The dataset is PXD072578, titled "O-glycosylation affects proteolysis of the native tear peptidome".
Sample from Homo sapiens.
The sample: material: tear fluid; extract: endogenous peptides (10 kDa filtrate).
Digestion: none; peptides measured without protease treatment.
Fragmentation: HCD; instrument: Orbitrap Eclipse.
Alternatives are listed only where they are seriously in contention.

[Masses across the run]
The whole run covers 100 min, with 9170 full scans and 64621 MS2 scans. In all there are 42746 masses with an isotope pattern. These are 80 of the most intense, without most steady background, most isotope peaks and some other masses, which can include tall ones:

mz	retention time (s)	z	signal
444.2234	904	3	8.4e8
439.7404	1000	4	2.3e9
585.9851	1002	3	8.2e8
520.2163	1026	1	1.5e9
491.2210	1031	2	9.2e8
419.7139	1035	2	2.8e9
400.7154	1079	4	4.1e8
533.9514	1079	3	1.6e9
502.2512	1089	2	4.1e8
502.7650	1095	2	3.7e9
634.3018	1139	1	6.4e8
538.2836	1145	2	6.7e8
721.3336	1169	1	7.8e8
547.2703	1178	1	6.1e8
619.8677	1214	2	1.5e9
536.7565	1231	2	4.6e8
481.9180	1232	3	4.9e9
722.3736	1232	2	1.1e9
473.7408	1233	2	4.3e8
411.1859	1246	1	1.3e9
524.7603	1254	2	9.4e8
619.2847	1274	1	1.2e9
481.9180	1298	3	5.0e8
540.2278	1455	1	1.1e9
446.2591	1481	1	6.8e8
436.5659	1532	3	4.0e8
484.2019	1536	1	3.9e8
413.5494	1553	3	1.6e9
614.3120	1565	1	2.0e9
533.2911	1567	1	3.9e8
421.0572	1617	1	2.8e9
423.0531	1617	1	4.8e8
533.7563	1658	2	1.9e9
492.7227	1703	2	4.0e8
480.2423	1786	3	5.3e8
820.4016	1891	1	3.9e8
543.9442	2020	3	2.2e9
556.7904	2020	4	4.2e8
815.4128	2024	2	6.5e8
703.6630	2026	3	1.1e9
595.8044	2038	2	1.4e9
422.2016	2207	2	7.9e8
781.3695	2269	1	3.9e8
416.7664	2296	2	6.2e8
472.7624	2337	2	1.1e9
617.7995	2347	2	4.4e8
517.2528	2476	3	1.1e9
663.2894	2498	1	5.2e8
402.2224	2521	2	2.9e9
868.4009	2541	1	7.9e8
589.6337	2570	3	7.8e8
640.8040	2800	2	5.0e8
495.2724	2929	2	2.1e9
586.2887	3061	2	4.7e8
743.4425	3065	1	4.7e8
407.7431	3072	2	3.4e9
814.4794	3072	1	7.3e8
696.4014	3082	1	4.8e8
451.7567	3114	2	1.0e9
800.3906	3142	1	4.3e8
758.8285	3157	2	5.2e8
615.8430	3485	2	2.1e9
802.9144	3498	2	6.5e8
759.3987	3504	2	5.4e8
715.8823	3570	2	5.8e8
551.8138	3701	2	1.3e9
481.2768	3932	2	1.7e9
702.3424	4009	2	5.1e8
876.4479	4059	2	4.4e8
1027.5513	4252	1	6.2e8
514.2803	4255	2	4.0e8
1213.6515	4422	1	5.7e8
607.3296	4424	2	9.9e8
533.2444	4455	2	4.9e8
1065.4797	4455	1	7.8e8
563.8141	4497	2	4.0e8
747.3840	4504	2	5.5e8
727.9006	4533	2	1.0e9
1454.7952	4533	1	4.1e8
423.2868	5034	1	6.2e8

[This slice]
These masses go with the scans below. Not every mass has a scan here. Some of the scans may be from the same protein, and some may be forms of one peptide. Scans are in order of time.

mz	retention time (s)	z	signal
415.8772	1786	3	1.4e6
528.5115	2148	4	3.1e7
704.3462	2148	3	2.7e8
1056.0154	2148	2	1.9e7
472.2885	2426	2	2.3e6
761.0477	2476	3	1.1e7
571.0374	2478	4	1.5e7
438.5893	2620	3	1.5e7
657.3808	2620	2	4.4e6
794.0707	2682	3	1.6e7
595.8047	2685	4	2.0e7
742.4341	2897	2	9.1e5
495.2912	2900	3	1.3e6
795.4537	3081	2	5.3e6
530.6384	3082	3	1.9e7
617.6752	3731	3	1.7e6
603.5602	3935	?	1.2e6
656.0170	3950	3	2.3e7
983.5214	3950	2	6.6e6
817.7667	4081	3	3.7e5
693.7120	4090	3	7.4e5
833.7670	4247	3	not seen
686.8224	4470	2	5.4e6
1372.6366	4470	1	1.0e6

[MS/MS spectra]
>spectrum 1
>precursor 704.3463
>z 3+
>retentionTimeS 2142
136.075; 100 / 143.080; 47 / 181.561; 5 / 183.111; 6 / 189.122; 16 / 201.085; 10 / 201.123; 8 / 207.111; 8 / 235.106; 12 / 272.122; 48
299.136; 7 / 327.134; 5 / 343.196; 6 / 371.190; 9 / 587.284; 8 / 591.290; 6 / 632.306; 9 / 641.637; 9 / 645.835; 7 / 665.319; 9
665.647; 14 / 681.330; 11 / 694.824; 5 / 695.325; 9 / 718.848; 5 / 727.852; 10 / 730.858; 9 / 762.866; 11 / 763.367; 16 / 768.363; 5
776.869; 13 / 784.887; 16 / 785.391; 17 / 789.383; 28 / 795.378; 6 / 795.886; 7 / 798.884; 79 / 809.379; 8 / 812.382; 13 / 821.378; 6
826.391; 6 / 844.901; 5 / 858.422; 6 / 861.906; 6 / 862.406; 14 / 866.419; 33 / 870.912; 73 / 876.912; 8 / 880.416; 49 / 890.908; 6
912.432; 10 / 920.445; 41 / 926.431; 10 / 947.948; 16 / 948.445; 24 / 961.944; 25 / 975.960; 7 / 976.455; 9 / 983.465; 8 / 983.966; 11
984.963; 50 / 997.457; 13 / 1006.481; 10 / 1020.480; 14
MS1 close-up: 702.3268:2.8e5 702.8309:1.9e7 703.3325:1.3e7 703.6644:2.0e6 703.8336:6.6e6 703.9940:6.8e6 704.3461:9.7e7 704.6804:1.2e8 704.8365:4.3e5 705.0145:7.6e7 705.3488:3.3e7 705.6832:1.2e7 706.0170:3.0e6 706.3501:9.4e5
What each peak is:
  136.075 Y immonium
  143.080 b2+
  189.122 y2+
  201.085 int(AE)
  207.111 int(YA-CO)
  235.106 int(YA)
  272.122 b3+
  371.190 b4+
  645.835 y10++
  789.383 y13++
  798.884 b14++
  861.906 y14-H2O++
  862.406 y14-NH3++
  870.912 y14++
  880.416 b15++
  920.445 y15++
  961.944 b16++
  975.960 y16-H2O++
  976.455 y16-NH3++
  984.963 y16++
  997.457 b17++
  1006.481 y8+
  1020.480 y17++
Interpretation: AAEVYGTERQPRTHYYAV
Assignment confidence: confident, 99%
Source protein: Lactotransferrin (LTF, P02788)

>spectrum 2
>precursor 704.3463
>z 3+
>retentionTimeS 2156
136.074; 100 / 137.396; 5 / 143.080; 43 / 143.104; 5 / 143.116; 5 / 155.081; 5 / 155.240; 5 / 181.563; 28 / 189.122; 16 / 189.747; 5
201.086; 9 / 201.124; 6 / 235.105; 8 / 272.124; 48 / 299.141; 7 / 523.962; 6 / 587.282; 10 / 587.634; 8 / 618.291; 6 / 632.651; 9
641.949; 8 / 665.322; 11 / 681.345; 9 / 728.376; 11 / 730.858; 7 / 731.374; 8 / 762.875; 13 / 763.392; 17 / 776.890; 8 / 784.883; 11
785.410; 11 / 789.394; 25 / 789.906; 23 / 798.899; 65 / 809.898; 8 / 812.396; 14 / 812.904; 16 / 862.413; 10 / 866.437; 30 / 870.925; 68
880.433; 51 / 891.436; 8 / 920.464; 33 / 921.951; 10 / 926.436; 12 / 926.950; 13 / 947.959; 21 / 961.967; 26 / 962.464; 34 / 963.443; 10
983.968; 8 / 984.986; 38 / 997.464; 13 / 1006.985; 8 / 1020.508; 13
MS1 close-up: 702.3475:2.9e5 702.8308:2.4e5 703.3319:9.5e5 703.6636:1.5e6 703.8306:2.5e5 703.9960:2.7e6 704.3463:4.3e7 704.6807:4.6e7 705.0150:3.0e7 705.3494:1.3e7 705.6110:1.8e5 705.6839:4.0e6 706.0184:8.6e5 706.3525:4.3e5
The same precursor as scan 1 and at about the same time. Shared peaks include that scan's b14++, b15++, b17++, y2+, y13++, y14++, y15++ and y16++.
What each peak is:
  136.074 Y immonium
  143.080 b2+
  189.122 y2+
  201.086 int(AE)
  272.124 b3+
  789.394 y13++
  789.906 b14-H2O++
  798.899 b14++
  862.413 y14-NH3++
  870.925 y14++
  880.433 b15++
  891.436 y7-H2O+
  920.464 y15++
  961.967 b16++
  962.464 b16++ isotope
  984.986 y16++
  997.464 b17++
  1020.508 y17++
Interpretation: AAEVYGTERQPRTHYYAV
Assignment confidence: confident, 99%
Source protein: Lactotransferrin (LTF, P02788)

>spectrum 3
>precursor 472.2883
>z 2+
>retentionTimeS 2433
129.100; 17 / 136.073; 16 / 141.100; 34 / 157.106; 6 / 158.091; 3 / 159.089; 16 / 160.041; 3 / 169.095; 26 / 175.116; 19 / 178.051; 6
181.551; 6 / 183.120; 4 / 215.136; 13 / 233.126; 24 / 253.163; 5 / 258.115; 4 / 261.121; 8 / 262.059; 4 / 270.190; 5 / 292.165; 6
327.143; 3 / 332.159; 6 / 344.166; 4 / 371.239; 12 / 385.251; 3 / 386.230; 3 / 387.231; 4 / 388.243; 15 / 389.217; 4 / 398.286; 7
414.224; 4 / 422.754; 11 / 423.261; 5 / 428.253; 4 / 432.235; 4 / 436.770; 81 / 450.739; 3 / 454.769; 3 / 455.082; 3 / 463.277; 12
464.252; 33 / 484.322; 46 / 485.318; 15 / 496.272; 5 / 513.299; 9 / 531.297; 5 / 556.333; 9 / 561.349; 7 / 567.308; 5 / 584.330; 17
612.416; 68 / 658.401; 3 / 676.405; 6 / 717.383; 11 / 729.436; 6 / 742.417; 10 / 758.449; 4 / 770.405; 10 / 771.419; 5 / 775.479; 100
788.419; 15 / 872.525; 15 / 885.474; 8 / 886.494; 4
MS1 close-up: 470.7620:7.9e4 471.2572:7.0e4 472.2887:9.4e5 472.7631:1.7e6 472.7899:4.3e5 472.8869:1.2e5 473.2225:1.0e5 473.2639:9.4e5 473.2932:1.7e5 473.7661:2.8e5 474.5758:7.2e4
What each peak is:
  136.073 Y immonium
  141.100 a2+
  169.095 b2+
  215.136 y2+
  233.126 int(PY-CO)
  261.121 int(PY)
  270.190 int(LR)
  292.165 int(YK)
  332.159 b3+
  371.239 y3+
  388.243 y6++
  389.217 int(PYK)
  398.286 int(KLR)
  428.253 y7-NH3++
  436.770 y7++
  463.277 precursor-H2O++
  484.322 y4+
  561.349 int(YKLR)
  612.416 y5+
  658.401 int(PYKLR)
  729.436 b6+
  758.449 y6-NH3+
  775.479 y6+
  872.525 y7+
Interpretation: APYKLRPV
Assignment confidence: confident, 99%
Source protein: Lactotransferrin (LTF, P02788)

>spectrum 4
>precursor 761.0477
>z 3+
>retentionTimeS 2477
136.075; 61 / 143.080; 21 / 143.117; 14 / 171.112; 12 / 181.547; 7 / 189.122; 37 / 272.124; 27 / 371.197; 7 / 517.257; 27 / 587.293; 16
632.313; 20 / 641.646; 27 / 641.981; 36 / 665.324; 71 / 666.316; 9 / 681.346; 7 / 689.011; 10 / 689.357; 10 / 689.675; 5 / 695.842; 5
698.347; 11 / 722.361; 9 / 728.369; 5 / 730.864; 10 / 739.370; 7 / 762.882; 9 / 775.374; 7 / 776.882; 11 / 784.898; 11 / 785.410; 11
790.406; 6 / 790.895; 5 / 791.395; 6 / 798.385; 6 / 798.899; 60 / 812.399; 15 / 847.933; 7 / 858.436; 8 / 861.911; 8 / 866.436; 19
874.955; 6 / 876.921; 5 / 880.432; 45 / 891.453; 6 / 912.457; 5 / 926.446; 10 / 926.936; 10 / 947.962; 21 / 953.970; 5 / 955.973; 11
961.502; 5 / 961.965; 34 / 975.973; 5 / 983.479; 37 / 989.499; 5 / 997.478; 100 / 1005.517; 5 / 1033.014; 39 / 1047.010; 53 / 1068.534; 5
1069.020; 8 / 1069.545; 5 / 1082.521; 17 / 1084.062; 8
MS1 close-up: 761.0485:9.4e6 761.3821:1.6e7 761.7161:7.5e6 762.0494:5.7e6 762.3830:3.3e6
Compared with scan 1, the neutral mass is about 170.10 Da heavier. Recurring here: scan 1's b2+, b3+, b4+, b14++, b15++, b16++, b17++ and y2+. Moved by the same mass, divided by the ion's charge: that scan's y14++ to 955.973 (y16++ here), y15++ to 1005.517 (y17++ here).
What each peak is:
  136.075 Y immonium
  143.080 b2+
  171.112 y2-H2O+
  189.122 y2+
  272.124 b3+
  371.197 b4+
  798.899 b14++
  880.432 b15++
  955.973 y16++
  961.965 b16++
  997.478 b17++
  1005.517 y17++
  1047.010 b18++
  1082.521 b19++
Interpretation: AAEVYGTERQPRTHYYAVAV
Assignment confidence: fairly confident, 90%
Source protein: Lactotransferrin (LTF, P02788)

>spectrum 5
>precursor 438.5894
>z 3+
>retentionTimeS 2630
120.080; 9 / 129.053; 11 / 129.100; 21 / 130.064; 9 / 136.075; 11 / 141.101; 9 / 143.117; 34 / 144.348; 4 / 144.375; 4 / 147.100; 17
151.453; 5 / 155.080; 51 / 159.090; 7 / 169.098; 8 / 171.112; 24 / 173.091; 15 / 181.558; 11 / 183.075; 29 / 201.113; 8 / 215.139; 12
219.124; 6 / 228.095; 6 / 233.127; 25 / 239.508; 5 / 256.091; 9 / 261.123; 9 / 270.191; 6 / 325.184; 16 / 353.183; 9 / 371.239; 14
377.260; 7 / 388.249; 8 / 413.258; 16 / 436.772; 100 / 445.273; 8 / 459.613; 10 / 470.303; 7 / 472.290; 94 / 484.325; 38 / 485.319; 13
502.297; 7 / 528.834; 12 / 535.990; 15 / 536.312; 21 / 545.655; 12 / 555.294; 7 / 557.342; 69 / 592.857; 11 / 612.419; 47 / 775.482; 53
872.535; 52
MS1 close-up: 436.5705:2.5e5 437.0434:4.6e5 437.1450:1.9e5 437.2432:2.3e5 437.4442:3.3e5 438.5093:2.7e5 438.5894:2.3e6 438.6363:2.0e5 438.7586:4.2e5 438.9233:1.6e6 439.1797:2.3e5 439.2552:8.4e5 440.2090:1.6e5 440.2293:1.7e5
Compared with scan 3, the neutral mass is about 370.18 Da heavier. Shared peaks include that scan's y2+, y3+, y4+, y5+, y6+, y6++, y7+ and y7++.
What each peak is:
  136.075 Y immonium
  141.101 int(AP-CO)
  143.117 int(GL-CO)
  169.098 int(AP)
  171.112 int(GL)
  173.091 a2+
  183.075 b2-H2O+
  215.139 y2+
  233.127 int(PY-CO)
  261.123 int(PY)
  270.191 int(LR)
  353.183 b4-H2O+
  371.239 y3+
  388.249 y6++
  436.772 y7++
  472.290 y8++
  484.325 y4+
  528.834 y9++
  557.342 y10++
  592.857 y11++
  612.419 y5+
  775.482 y6+
  872.535 y7+
Interpretation: EAGLAPYKLRPV
Assignment confidence: confident, 99%
Source protein: Lactotransferrin (LTF, P02788)

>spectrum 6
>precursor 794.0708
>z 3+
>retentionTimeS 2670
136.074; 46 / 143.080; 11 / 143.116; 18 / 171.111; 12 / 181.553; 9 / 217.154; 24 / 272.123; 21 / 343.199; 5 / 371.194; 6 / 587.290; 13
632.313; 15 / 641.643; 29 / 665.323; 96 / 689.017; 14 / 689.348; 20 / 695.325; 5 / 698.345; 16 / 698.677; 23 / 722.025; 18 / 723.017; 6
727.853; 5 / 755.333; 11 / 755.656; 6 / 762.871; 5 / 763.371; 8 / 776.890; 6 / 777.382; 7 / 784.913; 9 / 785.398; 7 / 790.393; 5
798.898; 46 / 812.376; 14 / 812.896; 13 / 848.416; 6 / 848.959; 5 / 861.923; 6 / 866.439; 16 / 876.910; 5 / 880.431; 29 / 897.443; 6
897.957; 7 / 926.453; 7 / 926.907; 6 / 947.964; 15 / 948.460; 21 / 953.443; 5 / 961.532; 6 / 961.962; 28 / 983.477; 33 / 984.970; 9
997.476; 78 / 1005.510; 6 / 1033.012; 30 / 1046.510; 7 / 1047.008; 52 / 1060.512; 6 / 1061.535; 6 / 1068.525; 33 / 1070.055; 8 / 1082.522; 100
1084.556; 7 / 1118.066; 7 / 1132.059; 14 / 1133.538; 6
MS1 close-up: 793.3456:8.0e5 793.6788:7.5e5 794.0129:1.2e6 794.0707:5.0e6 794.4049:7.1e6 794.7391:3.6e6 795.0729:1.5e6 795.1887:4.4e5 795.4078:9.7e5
Relative to scan 4, this peptide measures about 99.07 Da heavier. Recurring here: that scan's b3+, b4+, b14++, b15++, b16++, b17++, b18++ and b19++. Shifted by that mass, divided by the ion's charge: scan 4's y16++ to 1005.510 (y17++ here).
What each peak is:
  136.074 Y immonium
  143.080 b2+
  143.116 int(AV-CO)
  171.111 int(AV)
  217.154 y2+
  272.123 b3+
  343.199 a4+
  371.194 b4+
  790.393 b14-NH3++
  798.898 b14++
  880.431 b15++
  953.443 b16-NH3++
  961.962 b16++
  997.476 b17++
  1005.510 y17++
  1047.008 b18++
  1082.522 b19++
  1132.059 b20++
Interpretation: AAEVYGTERQPRTHYYAVAVV
Assignment confidence: confident, 99%
Source protein: Lactotransferrin (LTF, P02788)

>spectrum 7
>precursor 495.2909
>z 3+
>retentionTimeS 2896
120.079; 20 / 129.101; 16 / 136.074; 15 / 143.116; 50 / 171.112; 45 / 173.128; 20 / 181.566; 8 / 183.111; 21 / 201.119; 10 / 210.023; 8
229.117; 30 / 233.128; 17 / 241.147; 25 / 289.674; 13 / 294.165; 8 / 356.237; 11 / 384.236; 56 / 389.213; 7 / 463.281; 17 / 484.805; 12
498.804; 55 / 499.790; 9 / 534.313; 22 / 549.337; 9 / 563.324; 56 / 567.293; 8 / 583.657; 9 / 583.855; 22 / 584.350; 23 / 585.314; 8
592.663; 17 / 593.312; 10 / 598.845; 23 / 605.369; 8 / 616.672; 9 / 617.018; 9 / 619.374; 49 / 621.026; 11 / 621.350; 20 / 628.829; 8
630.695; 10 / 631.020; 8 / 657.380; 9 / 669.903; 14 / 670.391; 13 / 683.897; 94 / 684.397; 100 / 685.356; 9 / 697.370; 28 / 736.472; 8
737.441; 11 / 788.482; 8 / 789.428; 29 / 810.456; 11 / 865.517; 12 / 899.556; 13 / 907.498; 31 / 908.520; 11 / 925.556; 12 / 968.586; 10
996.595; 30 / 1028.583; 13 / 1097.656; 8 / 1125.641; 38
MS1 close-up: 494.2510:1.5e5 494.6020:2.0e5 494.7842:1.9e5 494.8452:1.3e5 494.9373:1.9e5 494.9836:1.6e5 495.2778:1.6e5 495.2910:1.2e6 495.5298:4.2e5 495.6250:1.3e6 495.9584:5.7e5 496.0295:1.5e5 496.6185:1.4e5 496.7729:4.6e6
What each peak is:
  136.074 Y immonium
  143.116 a2+
  171.112 b2+
  229.117 y2-H2O+
  498.804 b9++
  583.855 b11++
  585.314 y6+
  619.374 b12++
  657.380 y12++
  683.897 b13++
  684.397 b13++ isotope
  899.556 b8+
  996.595 b9+
Interpretation: GLAPYKLRPVAAEV
Assignment confidence: fairly confident, 90%
Source protein: Lactotransferrin (LTF, P02788)

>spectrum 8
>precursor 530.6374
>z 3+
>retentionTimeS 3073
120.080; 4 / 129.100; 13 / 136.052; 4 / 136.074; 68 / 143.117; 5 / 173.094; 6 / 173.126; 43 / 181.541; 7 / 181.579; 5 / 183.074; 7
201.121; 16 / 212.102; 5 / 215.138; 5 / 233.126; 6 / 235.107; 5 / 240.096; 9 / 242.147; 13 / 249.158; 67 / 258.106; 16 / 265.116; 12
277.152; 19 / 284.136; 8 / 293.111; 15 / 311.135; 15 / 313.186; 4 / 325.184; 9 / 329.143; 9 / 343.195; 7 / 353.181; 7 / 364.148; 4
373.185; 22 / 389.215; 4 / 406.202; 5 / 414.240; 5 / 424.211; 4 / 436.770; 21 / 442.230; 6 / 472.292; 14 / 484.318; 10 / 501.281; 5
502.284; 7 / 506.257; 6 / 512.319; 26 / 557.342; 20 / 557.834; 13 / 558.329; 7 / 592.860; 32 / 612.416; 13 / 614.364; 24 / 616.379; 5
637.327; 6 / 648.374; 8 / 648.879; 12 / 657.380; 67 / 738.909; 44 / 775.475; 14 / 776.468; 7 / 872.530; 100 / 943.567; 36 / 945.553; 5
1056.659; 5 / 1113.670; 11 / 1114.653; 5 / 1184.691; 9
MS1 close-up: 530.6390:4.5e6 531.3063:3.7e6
Relative to scan 5, the neutral mass is about 276.14 Da heavier. Recurring here: scan 5's y4+, y5+, y6+, y7+, y7++, y8++, y10++ and y11++.
What each peak is:
  136.074 Y immonium
  215.138 y2+
  240.096 int(EAG-H2O)
  242.147 int(AGL)
  249.158 a2+
  258.106 int(EAG)
  265.116 int(YE-CO)
  277.152 b2+
  293.111 int(YE)
  313.186 int(AGLA)
  364.148 int(YEA)
  389.215 int(PYK)
  406.202 b3+
  436.770 y7++
  472.292 y8++
  484.318 y4+
  557.342 y10++
  592.860 y11++
  612.416 y5+
  648.374 y12-H2O++
  648.879 y12-H2O++ isotope
  657.380 y12++
  738.909 y13++
  775.475 y6+
  872.530 y7+
  943.567 y8+
  1056.659 y9+
  1113.670 y10+
Interpretation: IYEAGLAPYKLRPV
Assignment confidence: confident, 99%
Source protein: Lactotransferrin (LTF, P02788)

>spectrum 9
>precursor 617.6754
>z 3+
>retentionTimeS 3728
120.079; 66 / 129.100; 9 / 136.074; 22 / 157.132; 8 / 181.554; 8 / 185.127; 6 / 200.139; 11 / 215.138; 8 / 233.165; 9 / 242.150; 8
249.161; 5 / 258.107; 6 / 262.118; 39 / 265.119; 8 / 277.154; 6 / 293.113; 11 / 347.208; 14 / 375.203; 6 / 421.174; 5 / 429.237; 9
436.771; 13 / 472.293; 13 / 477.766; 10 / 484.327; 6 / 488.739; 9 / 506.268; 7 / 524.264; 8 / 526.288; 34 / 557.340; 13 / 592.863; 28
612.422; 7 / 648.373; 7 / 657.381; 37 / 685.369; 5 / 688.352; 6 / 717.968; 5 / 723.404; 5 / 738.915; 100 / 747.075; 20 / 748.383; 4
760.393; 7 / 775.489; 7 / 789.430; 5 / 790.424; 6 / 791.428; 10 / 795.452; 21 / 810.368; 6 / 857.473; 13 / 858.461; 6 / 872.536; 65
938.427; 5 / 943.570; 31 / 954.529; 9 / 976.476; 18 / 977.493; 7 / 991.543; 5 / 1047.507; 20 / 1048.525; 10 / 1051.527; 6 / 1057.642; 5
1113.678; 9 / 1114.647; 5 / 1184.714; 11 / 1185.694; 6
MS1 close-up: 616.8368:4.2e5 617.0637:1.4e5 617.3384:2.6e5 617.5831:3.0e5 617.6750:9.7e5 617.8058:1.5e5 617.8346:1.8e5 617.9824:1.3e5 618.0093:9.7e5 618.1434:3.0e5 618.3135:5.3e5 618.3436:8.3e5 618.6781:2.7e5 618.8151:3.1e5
Compared with scan 8, the neutral mass is about 261.11 Da heavier. Shared peaks include scan 8's y7++, y8+, y8++, y10+, y10++, y11++, y12++ and y13++.
What each peak is:
  120.079 F immonium
  136.074 Y immonium
  157.132 int(LA-CO)
  185.127 int(LA)
  215.138 y2+
  242.150 int(AGL)
  249.161 int(IY-CO)
  258.107 int(EAG)
  262.118 b3+
  265.119 int(YE-CO)
  277.154 int(IY)
  293.113 int(YE)
  347.208 a4+
  375.203 b4+
  421.174 int(YEAG)
  436.771 y7++
  472.293 y8++
  484.327 y4+
  557.340 y10++
  592.863 y11++
  612.422 y5+
  648.373 y12-H2O++
  657.381 y12++
  738.915 y13++
  775.489 y6+
  795.452 y14++
  858.461 b16-H2O++
  872.536 y7+
  943.570 y8+
  1113.678 y10+
  1184.714 y11+
Interpretation: GGFIYEAGLAPYKLRPV
Assignment confidence: confident, 99%
Source protein: Lactotransferrin (LTF, P02788)

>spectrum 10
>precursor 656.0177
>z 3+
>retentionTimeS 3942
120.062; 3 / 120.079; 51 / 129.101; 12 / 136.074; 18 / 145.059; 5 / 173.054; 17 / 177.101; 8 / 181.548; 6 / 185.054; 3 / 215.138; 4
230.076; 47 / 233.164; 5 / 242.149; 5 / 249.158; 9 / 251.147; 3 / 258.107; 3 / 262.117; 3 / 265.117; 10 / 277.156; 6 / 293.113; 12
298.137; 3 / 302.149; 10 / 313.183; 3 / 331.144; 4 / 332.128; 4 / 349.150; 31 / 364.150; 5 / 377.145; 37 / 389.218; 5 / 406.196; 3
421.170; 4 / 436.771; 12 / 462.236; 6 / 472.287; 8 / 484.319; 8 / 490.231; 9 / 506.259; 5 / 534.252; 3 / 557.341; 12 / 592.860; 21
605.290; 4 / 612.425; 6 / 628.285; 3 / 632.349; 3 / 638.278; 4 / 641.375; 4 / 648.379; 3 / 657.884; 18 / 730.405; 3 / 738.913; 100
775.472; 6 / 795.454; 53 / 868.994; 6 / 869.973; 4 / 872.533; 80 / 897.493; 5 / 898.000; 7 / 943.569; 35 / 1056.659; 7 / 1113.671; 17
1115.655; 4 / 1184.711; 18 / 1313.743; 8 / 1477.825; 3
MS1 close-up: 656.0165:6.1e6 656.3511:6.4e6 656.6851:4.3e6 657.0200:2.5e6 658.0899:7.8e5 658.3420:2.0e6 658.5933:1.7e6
Relative to scan 9, the neutral mass is about 115.03 Da heavier. Shared peaks include that scan's y8+, y8++, y10+, y10++, y11+, y11++, y13++ and y14++. Shifted by that mass: that scan's b3+ to 377.145 (b4+ here), b4+ to 490.231 (b5+ here).
What each peak is:
  120.079 F immonium
  136.074 Y immonium
  145.059 a2+
  173.054 b2+
  215.138 y2+
  230.076 b3+
  242.149 int(AGL)
  249.158 int(IY-CO)
  258.107 int(EAG)
  262.117 int(GGF)
  265.117 int(YE-CO)
  277.156 int(IY)
  293.113 int(YE)
  313.183 int(AGLA)
  349.150 a4+
  364.150 int(YEA)
  377.145 b4+
  389.218 int(PYK)
  406.196 int(IYE)
  421.170 int(YEAG)
  436.771 y7++
  462.236 a5+
  472.287 y8++
  484.319 y4+
  490.231 b5+
  557.341 y10++
  592.860 y11++
  612.425 y5+
  648.379 y12-H2O++
  730.405 y13-NH3++
  738.913 y13++
  775.472 y6+
  795.454 y14++
  868.994 y15++
  872.533 y7+
  897.493 y16++
  898.000 y16++ isotope
  943.569 y8+
  1056.659 y9+
  1113.671 y10+
  1184.711 y11+
  1313.743 y12+
Interpretation: DGGFIYEAGLAPYKLRPV
Assignment confidence: confident, 99%
Source protein: Lactotransferrin (LTF, P02788)

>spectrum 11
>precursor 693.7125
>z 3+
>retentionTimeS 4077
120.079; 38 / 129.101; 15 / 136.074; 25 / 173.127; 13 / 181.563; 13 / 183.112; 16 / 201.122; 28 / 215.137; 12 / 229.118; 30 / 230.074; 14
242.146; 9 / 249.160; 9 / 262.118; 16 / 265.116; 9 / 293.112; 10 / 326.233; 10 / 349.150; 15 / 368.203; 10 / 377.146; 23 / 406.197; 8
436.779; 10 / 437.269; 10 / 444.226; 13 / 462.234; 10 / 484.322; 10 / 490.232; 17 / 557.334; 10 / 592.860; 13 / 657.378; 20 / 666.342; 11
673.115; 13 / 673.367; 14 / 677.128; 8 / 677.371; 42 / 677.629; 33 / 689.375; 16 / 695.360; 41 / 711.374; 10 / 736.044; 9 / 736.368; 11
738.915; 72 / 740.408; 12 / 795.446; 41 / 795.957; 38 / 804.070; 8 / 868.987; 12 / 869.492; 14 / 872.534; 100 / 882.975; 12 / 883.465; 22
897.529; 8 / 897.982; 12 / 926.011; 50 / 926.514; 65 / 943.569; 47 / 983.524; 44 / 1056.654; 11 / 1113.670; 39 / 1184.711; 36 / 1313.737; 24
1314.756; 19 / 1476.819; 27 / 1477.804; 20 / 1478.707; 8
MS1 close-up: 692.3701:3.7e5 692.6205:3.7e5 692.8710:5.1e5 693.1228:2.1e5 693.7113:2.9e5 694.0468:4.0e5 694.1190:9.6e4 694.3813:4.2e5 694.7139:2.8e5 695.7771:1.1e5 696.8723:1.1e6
Against scan 10, the neutral mass is about 113.08 Da heavier. The peaks in common include scan 10's y10+, y10++, y11+, y11++, y12+, y13++, y14++ and y15++. Shifted by that mass: that scan's b4+ to 490.232 (b5+ here).
What each peak is:
  120.079 F immonium
  136.074 Y immonium
  201.122 a2+
  215.137 y2+
  229.118 b2+
  230.074 int(DGG)
  262.118 int(GGF)
  265.116 int(YE-CO)
  293.112 int(YE)
  377.146 int(DGGF)
  406.197 int(IYE)
  462.234 a5+
  484.322 y4+
  490.232 b5+
  557.334 y10++
  592.860 y11++
  657.378 y12++
  738.915 y13++
  795.446 y14++
  868.987 y15++
  869.492 y15++ isotope
  872.534 y7+
  926.011 y17++
  926.514 y17++ isotope
  943.569 y8+
  983.524 y18++
  1056.654 y9+
  1113.670 y10+
  1184.711 y11+
  1313.737 y12+
  1476.819 y13+
Interpretation: LDGGFIYEAGLAPYKLRPV
Assignment confidence: confident, 99%
Source protein: Lactotransferrin (LTF, P02788)

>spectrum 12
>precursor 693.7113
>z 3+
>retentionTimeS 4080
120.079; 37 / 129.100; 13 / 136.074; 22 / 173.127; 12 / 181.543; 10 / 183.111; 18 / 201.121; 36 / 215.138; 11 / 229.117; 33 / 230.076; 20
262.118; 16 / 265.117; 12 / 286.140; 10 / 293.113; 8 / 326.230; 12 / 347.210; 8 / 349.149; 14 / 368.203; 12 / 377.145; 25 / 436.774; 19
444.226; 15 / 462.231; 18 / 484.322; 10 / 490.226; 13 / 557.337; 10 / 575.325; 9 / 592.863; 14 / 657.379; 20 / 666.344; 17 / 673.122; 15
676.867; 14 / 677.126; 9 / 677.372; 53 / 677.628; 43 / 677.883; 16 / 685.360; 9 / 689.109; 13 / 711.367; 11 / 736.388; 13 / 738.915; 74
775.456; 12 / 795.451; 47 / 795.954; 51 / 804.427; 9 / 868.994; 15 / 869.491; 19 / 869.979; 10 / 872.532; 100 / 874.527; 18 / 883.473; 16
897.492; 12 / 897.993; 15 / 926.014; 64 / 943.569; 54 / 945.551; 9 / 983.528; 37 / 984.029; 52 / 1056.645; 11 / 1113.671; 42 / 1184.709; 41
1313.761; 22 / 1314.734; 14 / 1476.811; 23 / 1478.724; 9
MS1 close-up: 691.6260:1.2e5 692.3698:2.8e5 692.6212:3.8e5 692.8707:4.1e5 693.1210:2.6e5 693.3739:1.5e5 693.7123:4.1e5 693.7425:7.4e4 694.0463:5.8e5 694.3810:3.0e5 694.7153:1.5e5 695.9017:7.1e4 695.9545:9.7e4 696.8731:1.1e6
Same precursor as scan 11 and at about the same time. Shared peaks include scan 11's y12+, y12++, y13+, y13++, y14++, y15++, y17++ and y18++.
What each peak is:
  120.079 F immonium
  136.074 Y immonium
  201.121 a2+
  215.138 y2+
  229.117 b2+
  230.076 int(DGG)
  262.118 int(GGF)
  265.117 int(YE-CO)
  286.140 b3+
  293.113 int(YE)
  377.145 int(DGGF)
  436.774 y7++
  462.231 a5+
  484.322 y4+
  490.226 b5+
  557.337 y10++
  592.863 y11++
  657.379 y12++
  738.915 y13++
  795.451 y14++
  795.954 y14++ isotope
  868.994 y15++
  869.491 y15++ isotope
  872.532 y7+
  897.492 y16++
  897.993 y16++ isotope
  926.014 y17++
  943.569 y8+
  983.528 y18++
  984.029 y18++ isotope
  1056.645 y9+
  1113.671 y10+
  1184.709 y11+
  1313.761 y12+
  1476.811 y13+
Interpretation: LDGGFIYEAGLAPYKLRPV
Assignment confidence: confident, 99%
Source protein: Lactotransferrin (LTF, P02788)

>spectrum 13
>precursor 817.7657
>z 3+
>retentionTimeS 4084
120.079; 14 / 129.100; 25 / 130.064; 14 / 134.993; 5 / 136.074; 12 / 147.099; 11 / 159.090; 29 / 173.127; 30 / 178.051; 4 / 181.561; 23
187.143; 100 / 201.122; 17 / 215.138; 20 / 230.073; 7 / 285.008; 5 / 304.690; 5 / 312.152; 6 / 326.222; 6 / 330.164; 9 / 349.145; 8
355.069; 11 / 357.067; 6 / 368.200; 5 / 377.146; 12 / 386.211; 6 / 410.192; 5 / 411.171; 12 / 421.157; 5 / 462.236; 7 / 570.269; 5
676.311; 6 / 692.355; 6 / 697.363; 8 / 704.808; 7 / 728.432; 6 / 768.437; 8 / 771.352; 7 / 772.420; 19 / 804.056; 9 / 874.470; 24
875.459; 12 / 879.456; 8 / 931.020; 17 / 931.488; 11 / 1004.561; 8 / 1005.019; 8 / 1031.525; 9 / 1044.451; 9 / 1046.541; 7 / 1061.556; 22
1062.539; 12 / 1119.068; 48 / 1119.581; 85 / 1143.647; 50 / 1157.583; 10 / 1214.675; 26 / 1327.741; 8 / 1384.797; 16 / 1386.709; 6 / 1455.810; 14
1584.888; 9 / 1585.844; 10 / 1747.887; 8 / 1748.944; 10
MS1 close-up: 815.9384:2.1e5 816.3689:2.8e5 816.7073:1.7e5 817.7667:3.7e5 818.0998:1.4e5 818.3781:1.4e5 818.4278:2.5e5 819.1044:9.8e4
What each peak is:
  120.079 F immonium
  136.074 Y immonium
  187.143 a2+
  215.138 b2+
  312.152 b3-H2O+
  330.164 b3+
  377.146 int(DGGF)
  728.432 y14++
  874.470 y16++
  931.020 y17++
  1004.561 y18++
  1061.556 y20++
  1119.068 y21++
  1143.647 y10+
  1214.675 y11+
  1384.797 y13+
  1455.810 y14+
  1584.888 y15+
Interpretation: TLDGGFIYEAGLAPYKLRPVAAE
Assignment confidence: fairly confident, 90%
Source protein: Lactotransferrin (LTF, P02788)

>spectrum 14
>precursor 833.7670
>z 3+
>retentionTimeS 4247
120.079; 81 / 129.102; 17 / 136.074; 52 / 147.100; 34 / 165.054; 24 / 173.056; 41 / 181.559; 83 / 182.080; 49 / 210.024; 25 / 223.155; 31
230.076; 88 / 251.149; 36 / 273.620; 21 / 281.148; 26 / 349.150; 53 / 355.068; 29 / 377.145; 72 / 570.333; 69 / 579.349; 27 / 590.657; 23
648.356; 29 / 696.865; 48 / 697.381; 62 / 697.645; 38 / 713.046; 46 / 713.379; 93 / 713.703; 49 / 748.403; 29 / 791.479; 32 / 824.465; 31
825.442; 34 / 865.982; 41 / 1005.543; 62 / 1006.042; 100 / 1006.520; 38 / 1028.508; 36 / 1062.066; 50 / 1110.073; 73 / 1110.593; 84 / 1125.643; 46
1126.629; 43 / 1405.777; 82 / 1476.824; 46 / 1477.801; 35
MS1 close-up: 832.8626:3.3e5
Compared with scan 10, the neutral mass is about 533.25 Da heavier. Recurring here: scan 10's b2+, b3+ and b4+. Moved by the same mass, divided by the ion's charge: that scan's y7+ to 1405.777 (y12+ here), y8+ to 1476.824 (y13+ here), y13++ to 1005.543 (y18++ here), y14++ to 1062.066 (y19++ here).
What each peak is:
  120.079 F immonium
  136.074 Y immonium
  173.056 b2+
  182.080 y1+
  230.076 b3+
  281.148 y2+
  349.150 a4+
  377.145 b4+
  1005.543 y18++
  1006.042 y18++ isotope
  1062.066 y19++
  1110.073 b21++
  1405.777 y12+
  1476.824 y13+
Interpretation: DGGFIYEAGLAPYKLRPVAAEVY
Assignment confidence: fairly confident, 90%
Source protein: Lactotransferrin (LTF, P02788)

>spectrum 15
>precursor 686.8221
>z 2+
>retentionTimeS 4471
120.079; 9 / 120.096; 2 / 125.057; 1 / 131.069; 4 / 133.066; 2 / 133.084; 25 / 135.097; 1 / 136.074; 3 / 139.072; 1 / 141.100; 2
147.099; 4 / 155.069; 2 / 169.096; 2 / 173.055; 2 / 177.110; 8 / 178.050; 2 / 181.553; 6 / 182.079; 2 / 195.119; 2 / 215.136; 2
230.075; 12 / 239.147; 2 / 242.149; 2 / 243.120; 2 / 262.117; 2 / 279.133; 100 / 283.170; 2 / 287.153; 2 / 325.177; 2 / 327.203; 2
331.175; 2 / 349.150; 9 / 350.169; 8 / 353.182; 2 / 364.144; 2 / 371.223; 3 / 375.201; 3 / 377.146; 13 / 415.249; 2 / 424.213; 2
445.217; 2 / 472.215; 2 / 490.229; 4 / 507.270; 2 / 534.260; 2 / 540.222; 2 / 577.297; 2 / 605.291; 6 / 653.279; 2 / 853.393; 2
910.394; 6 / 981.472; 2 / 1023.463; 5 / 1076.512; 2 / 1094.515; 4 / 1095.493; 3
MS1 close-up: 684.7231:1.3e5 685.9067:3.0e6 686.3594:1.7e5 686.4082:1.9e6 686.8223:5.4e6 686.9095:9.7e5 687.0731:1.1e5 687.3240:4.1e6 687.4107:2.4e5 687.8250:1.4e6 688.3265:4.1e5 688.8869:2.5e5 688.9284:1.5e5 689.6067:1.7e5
Relative to scan 10, this peptide measures about 593.40 Da lighter. Shared peaks include scan 10's b2+, b3+, b4+ and b5+. Moved by the same mass: that scan's y7+ to 279.133 (y2+ here), y8+ to 350.169 (y3+ here).
What each peak is:
  120.079 F immonium
  136.074 Y immonium
  141.100 int(AP-CO)
  169.096 int(AP)
  173.055 b2+
  182.079 y1+
  230.075 b3+
  242.149 int(AGL)
  262.117 int(GGF)
  279.133 y2+
  349.150 a4+
  350.169 y3+
  375.201 int(GGFI)
  377.146 b4+
  472.215 b5-H2O+
  490.229 b5+
  653.279 b6+
  910.394 b9+
  1023.463 b10+
  1076.512 b11-H2O+
  1094.515 b11+
Interpretation: DGGFIYEAGLAPY
Assignment confidence: confident, 99%
Source protein: Lactotransferrin (LTF, P02788)

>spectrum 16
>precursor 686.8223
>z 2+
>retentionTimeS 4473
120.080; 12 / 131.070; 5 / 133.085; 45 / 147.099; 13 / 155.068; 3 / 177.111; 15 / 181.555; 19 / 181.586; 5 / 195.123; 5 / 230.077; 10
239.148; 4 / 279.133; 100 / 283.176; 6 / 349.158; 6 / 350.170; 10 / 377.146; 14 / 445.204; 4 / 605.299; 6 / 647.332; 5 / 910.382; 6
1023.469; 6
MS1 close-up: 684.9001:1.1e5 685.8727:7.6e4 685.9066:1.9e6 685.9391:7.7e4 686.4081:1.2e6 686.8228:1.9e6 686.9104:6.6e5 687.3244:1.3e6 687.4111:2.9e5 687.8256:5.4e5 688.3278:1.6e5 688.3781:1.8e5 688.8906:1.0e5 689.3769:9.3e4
The same precursor as scan 15 and at about the same time. Shared peaks include scan 15's b3+, b4+, b9+, b10+, y2+ and y3+.
What each peak is:
  120.080 F immonium
  230.077 b3+
  279.133 y2+
  350.170 y3+
  377.146 b4+
  910.382 b9+
  1023.469 b10+
Interpretation: DGGFIYEAGLAPY
Assignment confidence: fairly confident, 90%
Source protein: Lactotransferrin (LTF, P02788)

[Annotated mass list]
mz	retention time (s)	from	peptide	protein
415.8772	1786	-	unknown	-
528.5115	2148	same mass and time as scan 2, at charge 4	AAEVYGTERQPRTHYYAV	LTF
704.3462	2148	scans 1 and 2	AAEVYGTERQPRTHYYAV	LTF
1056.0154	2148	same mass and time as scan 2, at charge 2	AAEVYGTERQPRTHYYAV	LTF
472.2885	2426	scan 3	APYKLRPV	LTF
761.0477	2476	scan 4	AAEVYGTERQPRTHYYAVAV	LTF
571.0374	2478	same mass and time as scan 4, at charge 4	AAEVYGTERQPRTHYYAVAV	LTF
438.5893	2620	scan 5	EAGLAPYKLRPV	LTF
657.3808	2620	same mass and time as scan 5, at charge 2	EAGLAPYKLRPV	LTF
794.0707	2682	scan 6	AAEVYGTERQPRTHYYAVAVV	LTF
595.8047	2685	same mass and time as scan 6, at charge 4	AAEVYGTERQPRTHYYAVAVV	LTF
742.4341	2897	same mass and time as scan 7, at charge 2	GLAPYKLRPVAAEV	LTF
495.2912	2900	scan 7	GLAPYKLRPVAAEV	LTF
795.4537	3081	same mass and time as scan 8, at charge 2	IYEAGLAPYKLRPV	LTF
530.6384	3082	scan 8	IYEAGLAPYKLRPV	LTF
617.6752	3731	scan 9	GGFIYEAGLAPYKLRPV	LTF
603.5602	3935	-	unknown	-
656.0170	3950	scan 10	DGGFIYEAGLAPYKLRPV	LTF
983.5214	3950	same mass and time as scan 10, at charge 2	DGGFIYEAGLAPYKLRPV	LTF
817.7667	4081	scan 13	TLDGGFIYEAGLAPYKLRPVAAE	LTF
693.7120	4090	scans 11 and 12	LDGGFIYEAGLAPYKLRPV	LTF
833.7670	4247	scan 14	DGGFIYEAGLAPYKLRPVAAEVY	LTF
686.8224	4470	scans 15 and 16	DGGFIYEAGLAPY	LTF
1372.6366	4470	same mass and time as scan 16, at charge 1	DGGFIYEAGLAPY	LTF

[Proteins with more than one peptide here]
- Scans 1, 2, 3, 4, 5, 6, 7, 8, 9, 10, 11, 12, 13, 14, 15 and 16: 13 peptides of Lactotransferrin (LTF, P02788). These scans cover residues 77-117 of its 710 residues.